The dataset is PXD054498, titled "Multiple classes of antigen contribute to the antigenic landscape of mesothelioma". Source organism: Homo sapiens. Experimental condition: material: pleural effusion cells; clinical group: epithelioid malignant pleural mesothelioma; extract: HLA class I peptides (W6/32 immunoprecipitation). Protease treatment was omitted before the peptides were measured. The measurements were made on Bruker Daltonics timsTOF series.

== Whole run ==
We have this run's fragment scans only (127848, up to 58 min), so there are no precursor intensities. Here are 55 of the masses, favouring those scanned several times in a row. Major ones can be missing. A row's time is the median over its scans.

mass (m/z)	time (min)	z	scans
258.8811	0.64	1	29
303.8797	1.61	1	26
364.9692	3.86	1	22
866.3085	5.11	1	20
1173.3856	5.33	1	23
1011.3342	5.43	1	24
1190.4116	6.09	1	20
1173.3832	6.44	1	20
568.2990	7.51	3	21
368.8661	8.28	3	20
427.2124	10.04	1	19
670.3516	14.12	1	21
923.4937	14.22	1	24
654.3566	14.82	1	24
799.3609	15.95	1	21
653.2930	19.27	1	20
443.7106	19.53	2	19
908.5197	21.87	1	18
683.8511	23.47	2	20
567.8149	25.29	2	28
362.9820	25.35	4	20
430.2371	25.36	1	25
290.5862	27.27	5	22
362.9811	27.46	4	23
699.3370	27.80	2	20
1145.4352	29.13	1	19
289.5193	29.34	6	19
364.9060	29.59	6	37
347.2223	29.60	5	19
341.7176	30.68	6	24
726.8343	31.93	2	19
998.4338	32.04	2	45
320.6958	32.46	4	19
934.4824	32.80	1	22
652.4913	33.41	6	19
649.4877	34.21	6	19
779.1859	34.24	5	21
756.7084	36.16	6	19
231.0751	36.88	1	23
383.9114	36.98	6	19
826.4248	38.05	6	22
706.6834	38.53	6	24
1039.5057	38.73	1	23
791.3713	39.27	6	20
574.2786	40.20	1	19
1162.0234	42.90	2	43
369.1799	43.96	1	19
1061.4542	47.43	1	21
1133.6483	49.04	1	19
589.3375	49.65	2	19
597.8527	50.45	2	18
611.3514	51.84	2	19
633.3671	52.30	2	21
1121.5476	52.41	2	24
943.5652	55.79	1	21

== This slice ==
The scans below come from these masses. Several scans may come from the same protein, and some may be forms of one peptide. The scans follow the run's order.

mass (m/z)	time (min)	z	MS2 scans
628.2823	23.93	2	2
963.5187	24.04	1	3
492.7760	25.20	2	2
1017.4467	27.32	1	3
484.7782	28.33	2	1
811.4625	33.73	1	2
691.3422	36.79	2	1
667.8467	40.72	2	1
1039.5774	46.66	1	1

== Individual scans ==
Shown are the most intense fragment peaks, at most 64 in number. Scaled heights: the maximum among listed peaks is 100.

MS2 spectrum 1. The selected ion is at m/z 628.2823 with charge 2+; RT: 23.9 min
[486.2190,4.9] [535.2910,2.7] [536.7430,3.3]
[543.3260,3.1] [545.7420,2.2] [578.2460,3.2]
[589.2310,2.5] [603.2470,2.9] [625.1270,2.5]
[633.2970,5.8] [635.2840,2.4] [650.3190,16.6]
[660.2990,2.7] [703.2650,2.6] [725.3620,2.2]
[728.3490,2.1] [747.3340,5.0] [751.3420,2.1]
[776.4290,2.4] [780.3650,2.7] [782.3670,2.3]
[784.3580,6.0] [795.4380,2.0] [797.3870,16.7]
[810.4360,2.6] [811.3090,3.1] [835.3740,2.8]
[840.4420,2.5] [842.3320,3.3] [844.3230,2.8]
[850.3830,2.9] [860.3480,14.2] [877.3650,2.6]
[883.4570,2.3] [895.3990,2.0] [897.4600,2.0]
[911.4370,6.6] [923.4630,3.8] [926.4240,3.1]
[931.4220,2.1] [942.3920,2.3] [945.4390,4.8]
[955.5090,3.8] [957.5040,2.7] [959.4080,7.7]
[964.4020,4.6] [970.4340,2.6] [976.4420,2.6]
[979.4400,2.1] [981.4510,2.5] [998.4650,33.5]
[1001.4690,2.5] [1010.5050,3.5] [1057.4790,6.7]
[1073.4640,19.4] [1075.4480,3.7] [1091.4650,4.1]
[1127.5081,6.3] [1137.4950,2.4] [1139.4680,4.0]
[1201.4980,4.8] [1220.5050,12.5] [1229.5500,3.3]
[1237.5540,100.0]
Interpreted peaks:
* 535.2910 = y4
* 536.7430 = b9-18(2+)
* 545.7420 = b9(2+)
* 589.2310 = b5-17
* 633.2970 = y5-17
* 650.3190 = y5
* 703.2650 = b6-18
* 780.3650 = y6-17
* 797.3870 = y6
* 860.3480 = b7-17
* 877.3650 = b7
* 911.4370 = y7
* 959.4080 = b8-17
* 976.4420 = b8
* 981.4510 = y8-17
* 998.4650 = y8
* 1073.4640 = b9-17
* 1127.5081 = y9
Proposed sequence: QESNFDRVNF
Confidence in the match: 0.99
Protein: Transmembrane emp24 domain-containing protein 5 (TMED5, Q9Y3A6)

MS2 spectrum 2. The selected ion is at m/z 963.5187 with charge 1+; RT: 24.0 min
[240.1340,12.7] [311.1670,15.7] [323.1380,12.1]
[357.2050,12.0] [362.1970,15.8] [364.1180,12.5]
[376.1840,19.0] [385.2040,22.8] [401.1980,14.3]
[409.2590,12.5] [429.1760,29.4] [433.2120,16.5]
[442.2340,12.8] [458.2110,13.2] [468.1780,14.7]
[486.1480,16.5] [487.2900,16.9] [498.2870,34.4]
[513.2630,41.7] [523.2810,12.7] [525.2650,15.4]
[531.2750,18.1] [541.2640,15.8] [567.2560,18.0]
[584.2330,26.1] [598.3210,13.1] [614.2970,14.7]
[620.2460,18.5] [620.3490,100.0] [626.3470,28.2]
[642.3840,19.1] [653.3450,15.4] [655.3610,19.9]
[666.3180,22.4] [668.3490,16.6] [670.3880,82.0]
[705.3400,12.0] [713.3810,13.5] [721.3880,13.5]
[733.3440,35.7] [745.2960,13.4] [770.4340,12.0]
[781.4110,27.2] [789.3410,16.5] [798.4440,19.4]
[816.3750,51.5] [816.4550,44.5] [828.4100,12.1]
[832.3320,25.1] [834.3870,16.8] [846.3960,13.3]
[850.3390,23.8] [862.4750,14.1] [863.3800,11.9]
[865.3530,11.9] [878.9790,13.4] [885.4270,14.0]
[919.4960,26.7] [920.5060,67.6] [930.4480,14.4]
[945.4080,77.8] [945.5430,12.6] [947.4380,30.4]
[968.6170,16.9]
Interpreted peaks:
* 401.1980 = b4
* 620.3490 = y5
* 642.3840 = a6
* 670.3880 = b6
* 781.4110 = b7-17
* 798.4440 = b7
* 862.4750 = y7
Proposed sequence: TLEGIRQF
Confidence in the match: 0.95
Protein: Eukaryotic initiation factor 4A-I (EIF4A1, P60842)

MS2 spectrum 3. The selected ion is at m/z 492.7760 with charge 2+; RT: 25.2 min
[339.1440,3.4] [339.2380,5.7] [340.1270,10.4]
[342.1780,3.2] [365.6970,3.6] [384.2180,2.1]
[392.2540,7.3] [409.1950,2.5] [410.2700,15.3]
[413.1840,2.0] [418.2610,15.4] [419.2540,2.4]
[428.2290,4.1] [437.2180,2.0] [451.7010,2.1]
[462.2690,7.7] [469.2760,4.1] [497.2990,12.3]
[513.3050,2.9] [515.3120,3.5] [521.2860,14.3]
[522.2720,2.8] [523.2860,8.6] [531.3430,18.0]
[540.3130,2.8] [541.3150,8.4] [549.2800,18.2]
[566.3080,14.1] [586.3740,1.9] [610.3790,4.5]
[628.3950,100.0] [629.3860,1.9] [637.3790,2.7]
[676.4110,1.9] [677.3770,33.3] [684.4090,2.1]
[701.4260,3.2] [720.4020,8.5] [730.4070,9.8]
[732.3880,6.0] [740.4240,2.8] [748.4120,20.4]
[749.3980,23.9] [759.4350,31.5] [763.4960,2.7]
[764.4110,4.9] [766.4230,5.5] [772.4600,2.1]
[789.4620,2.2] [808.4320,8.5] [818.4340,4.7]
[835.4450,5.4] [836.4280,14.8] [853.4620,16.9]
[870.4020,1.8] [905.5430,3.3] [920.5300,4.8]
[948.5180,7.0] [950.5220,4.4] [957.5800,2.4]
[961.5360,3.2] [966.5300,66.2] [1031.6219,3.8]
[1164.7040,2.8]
Interpreted peaks:
* 339.1440 = b3-18
* 339.2380 = int(PLK)
* 340.1270 = b3-17
* 342.1780 = int(MPL)
* 410.2700 = int(PLKA)
* 418.2610 = y4
* 497.2990 = int(PLKAS)
* 531.3430 = y5
* 549.2800 = b5-18
* 610.3790 = y6-18
* 628.3950 = y6
* 677.3770 = b6-18
* 748.4120 = b7-18
* 749.3980 = b7-17
* 759.4350 = y7
* 766.4230 = b7
* 835.4450 = b8-18
* 836.4280 = b8-17
Proposed sequence: QPMPLKASL
Confidence in the match: 0.99
Protein: Transmembrane emp24 domain-containing protein 5 (TMED5, Q9Y3A6)

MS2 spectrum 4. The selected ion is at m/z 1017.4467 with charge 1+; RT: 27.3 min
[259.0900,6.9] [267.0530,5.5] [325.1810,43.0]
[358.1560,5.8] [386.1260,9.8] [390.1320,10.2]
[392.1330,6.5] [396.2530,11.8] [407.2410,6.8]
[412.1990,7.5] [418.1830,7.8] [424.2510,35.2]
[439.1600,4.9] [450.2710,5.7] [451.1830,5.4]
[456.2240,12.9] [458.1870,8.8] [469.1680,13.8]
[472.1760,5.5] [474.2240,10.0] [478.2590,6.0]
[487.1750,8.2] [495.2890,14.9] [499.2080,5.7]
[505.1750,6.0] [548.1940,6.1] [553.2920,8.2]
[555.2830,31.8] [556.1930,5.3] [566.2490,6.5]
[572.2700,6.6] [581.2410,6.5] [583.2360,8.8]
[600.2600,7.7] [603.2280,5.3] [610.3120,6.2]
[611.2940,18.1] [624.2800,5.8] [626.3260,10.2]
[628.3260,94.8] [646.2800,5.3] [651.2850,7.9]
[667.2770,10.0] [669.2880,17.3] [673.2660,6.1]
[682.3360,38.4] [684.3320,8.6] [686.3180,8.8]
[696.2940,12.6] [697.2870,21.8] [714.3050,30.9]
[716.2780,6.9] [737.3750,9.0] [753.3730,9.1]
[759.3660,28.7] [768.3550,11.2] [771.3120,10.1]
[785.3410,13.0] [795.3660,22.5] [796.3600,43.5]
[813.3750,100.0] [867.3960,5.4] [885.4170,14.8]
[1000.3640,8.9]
Interpreted peaks:
* 259.0900 = b2
* 325.1810 = int(PLN)
* 390.1320 = b3
* 418.1830 = y4
* 424.2510 = int(PLNV)
* 456.2240 = int(MPLN)
* 469.1680 = b4-18
* 487.1750 = b4
* 495.2890 = int(PLNVA)
* 572.2700 = a5
* 600.2600 = b5
* 610.3120 = y6-18
* 611.2940 = y6-17
* 628.3260 = y6
* 686.3180 = a6
* 696.2940 = b6-18
* 697.2870 = b6-17
* 714.3050 = b6
* 759.3660 = y7
* 795.3660 = b7-18
* 796.3600 = b7-17
* 813.3750 = b7
* 867.3960 = b8-17
Proposed sequence: EEMPLNVAD
Confidence in the match: 0.99
Protein: Eukaryotic initiation factor 4A-I (EIF4A1, P60842)

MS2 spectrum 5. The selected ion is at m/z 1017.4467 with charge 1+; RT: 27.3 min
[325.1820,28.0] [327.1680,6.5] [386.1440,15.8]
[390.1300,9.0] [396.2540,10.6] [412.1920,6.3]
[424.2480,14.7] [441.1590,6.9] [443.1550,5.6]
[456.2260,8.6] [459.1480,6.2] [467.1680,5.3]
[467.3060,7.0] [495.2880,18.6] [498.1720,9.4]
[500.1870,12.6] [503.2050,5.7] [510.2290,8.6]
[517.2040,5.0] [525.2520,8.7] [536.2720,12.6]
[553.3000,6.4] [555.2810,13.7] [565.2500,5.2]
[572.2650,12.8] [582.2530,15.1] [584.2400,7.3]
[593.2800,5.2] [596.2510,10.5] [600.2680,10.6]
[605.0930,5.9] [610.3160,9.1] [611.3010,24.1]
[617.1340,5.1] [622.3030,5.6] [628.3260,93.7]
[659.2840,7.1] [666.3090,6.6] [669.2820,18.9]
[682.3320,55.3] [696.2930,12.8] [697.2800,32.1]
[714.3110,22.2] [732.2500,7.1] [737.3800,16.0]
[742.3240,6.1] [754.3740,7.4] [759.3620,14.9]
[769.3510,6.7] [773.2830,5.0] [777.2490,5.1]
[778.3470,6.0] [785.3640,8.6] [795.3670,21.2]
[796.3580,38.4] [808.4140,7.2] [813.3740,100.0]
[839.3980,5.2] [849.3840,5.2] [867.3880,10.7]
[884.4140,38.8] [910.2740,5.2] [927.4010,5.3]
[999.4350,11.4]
The same precursor as scan 4 and at about the same time. Shared peaks include scan 4's b3, b5, b6, b7, y6 and y7.
Interpreted peaks:
* 325.1820 = int(PLN)
* 390.1300 = b3
* 424.2480 = int(PLNV)
* 456.2260 = int(MPLN)
* 495.2880 = int(PLNVA)
* 572.2650 = a5
* 582.2530 = b5-18
* 600.2680 = b5
* 610.3160 = y6-18
* 611.3010 = y6-17
* 628.3260 = y6
* 696.2930 = b6-18
* 697.2800 = b6-17
* 714.3110 = b6
* 759.3620 = y7
* 795.3670 = b7-18
* 796.3580 = b7-17
* 813.3740 = b7
* 867.3880 = b8-17
* 884.4140 = b8
* 999.4350 = precursor-18
Proposed sequence: EEMPLNVAD
Confidence in the match: 0.99
Protein: Eukaryotic initiation factor 4A-I (EIF4A1, P60842)

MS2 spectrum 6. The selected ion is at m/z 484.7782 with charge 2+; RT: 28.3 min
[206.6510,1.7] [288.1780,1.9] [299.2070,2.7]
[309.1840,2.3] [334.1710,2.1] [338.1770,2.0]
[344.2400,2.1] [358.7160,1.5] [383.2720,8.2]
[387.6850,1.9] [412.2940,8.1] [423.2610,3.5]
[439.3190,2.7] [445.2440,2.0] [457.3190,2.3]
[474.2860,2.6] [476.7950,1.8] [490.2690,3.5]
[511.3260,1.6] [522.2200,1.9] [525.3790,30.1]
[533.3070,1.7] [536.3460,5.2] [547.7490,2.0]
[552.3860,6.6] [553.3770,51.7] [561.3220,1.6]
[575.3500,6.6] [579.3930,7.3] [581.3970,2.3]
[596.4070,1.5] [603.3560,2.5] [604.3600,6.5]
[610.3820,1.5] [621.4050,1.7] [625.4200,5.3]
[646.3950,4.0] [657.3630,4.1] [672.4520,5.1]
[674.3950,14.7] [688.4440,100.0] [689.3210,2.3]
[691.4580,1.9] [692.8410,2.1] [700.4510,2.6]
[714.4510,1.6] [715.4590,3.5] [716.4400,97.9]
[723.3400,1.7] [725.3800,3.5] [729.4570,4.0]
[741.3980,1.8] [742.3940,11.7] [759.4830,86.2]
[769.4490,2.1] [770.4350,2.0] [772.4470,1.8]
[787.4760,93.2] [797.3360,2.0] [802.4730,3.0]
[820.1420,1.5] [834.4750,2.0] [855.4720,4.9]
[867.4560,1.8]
Interpreted peaks:
* 334.1710 = int(GIY)
* 358.7160 = b6(2+)
* 383.2720 = b3
* 423.2610 = b4-17
* 490.2690 = int(RGIY)
* 525.3790 = a5
* 536.3460 = b5-17
* 553.3770 = b5
* 688.4440 = a6
* 716.4400 = b6
* 742.3940 = y6
* 759.4830 = a7
* 769.4490 = b7-18
* 770.4350 = b7-17
* 787.4760 = b7
* 855.4720 = y7
Proposed sequence: LLRGIYAY
Confidence in the match: 0.95
Protein: Eukaryotic initiation factor 4A-I (EIF4A1, P60842) (or a close relative)

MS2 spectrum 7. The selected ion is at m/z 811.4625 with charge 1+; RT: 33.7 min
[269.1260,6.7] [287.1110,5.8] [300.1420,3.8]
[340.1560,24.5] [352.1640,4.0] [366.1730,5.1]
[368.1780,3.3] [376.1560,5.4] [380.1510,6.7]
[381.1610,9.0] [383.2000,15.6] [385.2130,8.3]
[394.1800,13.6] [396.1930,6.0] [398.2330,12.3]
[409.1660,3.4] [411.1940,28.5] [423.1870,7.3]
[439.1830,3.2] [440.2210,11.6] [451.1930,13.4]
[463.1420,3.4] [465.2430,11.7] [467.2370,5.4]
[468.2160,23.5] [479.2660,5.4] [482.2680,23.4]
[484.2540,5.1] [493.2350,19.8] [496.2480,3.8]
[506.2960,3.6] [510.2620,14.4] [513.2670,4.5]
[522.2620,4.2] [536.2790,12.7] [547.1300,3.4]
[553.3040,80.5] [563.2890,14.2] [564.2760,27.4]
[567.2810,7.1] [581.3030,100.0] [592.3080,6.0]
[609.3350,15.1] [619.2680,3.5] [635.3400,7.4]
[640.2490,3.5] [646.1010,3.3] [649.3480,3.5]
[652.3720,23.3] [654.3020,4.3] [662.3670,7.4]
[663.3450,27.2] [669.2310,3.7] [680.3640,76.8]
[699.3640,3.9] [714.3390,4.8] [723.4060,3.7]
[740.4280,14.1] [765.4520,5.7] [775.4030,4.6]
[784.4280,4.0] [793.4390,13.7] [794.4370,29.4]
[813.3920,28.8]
Interpreted peaks:
* 269.1260 = int(PNG)
* 340.1560 = b4
* 383.2000 = a5
* 394.1800 = b5-17
* 411.1940 = b5
* 440.2210 = a6
* 451.1930 = b6-17
* 468.2160 = b6
* 510.2620 = int(PNGAGL)
* 553.3040 = a7
* 563.2890 = b7-18
* 564.2760 = b7-17
* 581.3030 = b7
* 652.3720 = a8
* 662.3670 = b8-18
* 663.3450 = b8-17
* 680.3640 = b8
* 723.4060 = y8-17
* 740.4280 = y8
* 793.4390 = precursor-18
* 794.4370 = precursor-17
Proposed sequence: APNGAGLVL
Confidence in the match: 0.99
Protein: HAUS augmin-like complex subunit 2 (HAUS2, Q9NVX0)

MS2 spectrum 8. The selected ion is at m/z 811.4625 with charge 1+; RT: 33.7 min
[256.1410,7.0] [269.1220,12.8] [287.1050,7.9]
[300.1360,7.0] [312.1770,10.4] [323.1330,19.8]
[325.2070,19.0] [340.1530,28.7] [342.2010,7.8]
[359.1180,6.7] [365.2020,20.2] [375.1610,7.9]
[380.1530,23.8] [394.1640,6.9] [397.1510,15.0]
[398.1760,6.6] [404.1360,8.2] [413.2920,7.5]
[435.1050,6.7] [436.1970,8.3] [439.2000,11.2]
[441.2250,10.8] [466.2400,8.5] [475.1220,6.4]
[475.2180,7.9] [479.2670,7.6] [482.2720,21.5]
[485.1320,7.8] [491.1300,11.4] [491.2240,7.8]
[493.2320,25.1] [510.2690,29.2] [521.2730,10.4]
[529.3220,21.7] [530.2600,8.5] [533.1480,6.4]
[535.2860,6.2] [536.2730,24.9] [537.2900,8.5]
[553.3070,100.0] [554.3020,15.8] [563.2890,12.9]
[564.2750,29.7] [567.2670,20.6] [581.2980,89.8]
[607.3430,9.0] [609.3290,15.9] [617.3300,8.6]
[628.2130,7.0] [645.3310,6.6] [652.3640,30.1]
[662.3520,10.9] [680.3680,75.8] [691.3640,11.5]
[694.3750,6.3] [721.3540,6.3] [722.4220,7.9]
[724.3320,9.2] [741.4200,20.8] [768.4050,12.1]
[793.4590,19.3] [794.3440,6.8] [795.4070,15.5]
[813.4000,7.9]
Same precursor as scan 7 and at about the same time. The peaks in common include that scan's b4, b7 and b8.
Interpreted peaks:
* 269.1220 = int(PNG)
* 323.1330 = b4-17
* 340.1530 = b4
* 394.1640 = b5-17
* 510.2690 = int(PNGAGL)
* 529.3220 = y6
* 553.3070 = a7
* 554.3020 = a7 13C
* 563.2890 = b7-18
* 564.2750 = b7-17
* 581.2980 = b7
* 662.3520 = b8-18
* 680.3680 = b8
* 793.4590 = precursor-18
Proposed sequence: APNGAGLVL
Confidence in the match: 0.98
Protein: HAUS augmin-like complex subunit 2 (HAUS2, Q9NVX0)

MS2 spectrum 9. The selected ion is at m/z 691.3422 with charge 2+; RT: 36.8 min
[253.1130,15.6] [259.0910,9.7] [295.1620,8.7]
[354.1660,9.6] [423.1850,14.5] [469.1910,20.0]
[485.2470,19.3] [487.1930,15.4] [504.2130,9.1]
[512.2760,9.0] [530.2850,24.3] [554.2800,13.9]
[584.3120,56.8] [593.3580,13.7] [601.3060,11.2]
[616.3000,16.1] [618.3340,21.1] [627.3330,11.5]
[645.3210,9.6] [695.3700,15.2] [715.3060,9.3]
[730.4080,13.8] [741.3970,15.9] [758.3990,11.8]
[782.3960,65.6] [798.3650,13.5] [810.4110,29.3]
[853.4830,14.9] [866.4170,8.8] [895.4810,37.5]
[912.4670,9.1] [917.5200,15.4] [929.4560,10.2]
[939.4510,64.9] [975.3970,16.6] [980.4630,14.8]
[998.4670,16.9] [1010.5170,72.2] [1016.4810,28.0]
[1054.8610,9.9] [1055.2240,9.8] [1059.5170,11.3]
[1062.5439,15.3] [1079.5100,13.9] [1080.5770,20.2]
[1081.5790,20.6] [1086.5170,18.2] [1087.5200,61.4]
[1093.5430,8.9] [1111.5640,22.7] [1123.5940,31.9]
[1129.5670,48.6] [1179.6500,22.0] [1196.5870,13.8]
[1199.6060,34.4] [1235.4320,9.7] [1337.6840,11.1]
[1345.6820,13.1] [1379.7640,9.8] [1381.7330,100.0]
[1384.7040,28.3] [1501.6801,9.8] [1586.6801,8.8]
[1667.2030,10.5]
Interpreted peaks:
* 253.1130 = y2
* 259.0910 = b2
* 354.1660 = b3-18
* 469.1910 = b4-18
* 487.1930 = b4
* 695.3700 = y6
* 782.3960 = y7
* 895.4810 = y8
* 929.4560 = b8
* 998.4670 = b9-18
* 1010.5170 = y9
* 1016.4810 = b9
* 1111.5640 = b10-18
* 1123.5940 = y10
* 1129.5670 = b10
Proposed sequence: EELDISKNSLSF
Confidence in the match: 0.99
Protein: Toll-like receptor 7 (TLR7, Q9NYK1)
Probable co-eluting peptide: RVNDVPEEFLY (2+), giving y2 295.1620, b4 485.2470, b5 584.3120, b7 810.4110, b8 939.4510, b9 1086.5170, b10 1199.6060

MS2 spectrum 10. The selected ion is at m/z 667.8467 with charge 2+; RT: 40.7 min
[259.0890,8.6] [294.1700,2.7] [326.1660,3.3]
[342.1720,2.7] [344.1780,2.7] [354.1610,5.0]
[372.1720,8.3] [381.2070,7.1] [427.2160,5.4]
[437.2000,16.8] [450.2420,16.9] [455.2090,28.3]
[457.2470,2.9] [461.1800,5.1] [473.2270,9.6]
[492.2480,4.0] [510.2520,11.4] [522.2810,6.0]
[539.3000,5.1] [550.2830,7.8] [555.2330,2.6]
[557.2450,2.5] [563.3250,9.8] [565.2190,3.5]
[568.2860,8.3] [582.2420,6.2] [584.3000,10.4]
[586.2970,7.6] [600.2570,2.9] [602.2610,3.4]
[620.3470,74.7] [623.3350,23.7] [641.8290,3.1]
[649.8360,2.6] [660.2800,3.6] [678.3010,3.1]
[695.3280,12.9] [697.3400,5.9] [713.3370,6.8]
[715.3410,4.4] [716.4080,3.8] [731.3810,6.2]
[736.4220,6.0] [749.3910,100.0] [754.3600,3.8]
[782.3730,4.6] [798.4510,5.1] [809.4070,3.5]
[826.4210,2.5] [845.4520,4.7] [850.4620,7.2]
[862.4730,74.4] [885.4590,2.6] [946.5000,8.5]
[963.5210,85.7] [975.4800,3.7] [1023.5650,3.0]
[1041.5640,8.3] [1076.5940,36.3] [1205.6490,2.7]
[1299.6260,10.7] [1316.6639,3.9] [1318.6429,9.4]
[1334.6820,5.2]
Relative to scan 2, this peptide measures about 371.17 Da heavier. Shared peaks include that scan's y5 and y7. Shifted by that mass: that scan's b6 to 1041.5640 (b9 here).
Interpreted peaks:
* 259.0890 = b2
* 344.1780 = a3
* 354.1610 = b3-18
* 372.1720 = b3
* 450.2420 = y3
* 455.2090 = b4-18
* 473.2270 = b4
* 563.3250 = y4
* 568.2860 = b5-18
* 586.2970 = b5
* 620.3470 = y5
* 697.3400 = b6-18
* 715.3410 = b6
* 731.3810 = y6-18
* 749.3910 = y6
* 754.3600 = b7-18
* 845.4520 = y7-17
* 862.4730 = y7
* 885.4590 = b8
* 946.5000 = y8-17
* 963.5210 = y8
* 1023.5650 = b9-18
* 1041.5640 = b9
* 1076.5940 = y9
* 1205.6490 = y10
* 1334.6820 = precursor
Proposed sequence: EELTLEGIRQF
Confidence in the match: 0.99
Protein: Eukaryotic initiation factor 4A-I (EIF4A1, P60842)
Probable co-eluting peptide: EEINNILESKF (2+), giving y3 381.2070, y4 510.2520, b5 600.2570, y5 623.3350, b6 713.3370, y6 736.4220, b7 826.4210, y7 850.4620

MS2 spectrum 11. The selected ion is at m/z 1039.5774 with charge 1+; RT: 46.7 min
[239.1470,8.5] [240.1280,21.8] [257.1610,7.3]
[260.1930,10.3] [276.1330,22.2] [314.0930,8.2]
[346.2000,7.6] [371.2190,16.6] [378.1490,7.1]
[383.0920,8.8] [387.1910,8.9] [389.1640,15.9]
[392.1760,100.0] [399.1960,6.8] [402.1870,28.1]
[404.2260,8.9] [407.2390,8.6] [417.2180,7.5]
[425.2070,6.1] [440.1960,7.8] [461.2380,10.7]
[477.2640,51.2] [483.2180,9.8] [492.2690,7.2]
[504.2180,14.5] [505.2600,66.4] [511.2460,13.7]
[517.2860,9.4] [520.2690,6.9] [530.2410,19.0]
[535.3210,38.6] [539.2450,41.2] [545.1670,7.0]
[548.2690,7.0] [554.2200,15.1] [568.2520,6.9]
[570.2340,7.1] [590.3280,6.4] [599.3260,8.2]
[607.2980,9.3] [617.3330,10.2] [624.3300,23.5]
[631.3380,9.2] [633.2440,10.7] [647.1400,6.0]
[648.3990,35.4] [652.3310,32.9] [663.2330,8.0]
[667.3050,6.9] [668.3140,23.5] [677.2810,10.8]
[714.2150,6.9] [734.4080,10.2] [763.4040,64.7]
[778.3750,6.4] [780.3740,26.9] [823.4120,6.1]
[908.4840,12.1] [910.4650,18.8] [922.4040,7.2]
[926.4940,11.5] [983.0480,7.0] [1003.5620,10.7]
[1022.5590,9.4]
Interpreted peaks:
* 260.1930 = y2
* 392.1760 = b3
* 404.2260 = int(FQK)
* 477.2640 = a4
* 505.2600 = b4
* 535.3210 = y4
* 539.2450 = int(YDIF)
* 624.3300 = a5
* 648.3990 = y5
* 652.3310 = b5
* 763.4040 = y6
* 780.3740 = b6
* 908.4840 = b7
* 926.4940 = y7
* 1022.5590 = precursor-17
Proposed sequence: IYDIFQKL
Confidence in the match: 0.99
Protein: Eukaryotic initiation factor 4A-I (EIF4A1, P60842)

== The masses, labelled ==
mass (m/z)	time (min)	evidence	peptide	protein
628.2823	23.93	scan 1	QESNFDRVNF	TMED5
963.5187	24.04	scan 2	TLEGIRQF	EIF4A1
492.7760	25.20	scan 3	QPMPLKASL	TMED5
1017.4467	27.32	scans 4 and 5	EEMPLNVAD	EIF4A1
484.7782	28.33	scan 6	LLRGIYAY	EIF4A1 (or a close relative)
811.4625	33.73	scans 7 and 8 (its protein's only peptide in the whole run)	APNGAGLVL	HAUS2 (rests on one peptide)
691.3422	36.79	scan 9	EELDISKNSLSF	TLR7
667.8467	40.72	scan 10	EELTLEGIRQF	EIF4A1
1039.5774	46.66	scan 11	IYDIFQKL	EIF4A1

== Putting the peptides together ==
- Scans 1 and 3: 2 peptides of Transmembrane emp24 domain-containing protein 5 (TMED5, Q9Y3A6). These scans cover residues 50-58 and 188-197 of its 229 residues.
- Scans 2, 4, 5, 6, 10 and 11: 5 peptides of Eukaryotic initiation factor 4A-I (EIF4A1, P60842). These scans cover residues 43-50, 196-203, 239-249 and 396-404 of its 406 residues. 1 of the peptides could also come from a close relative.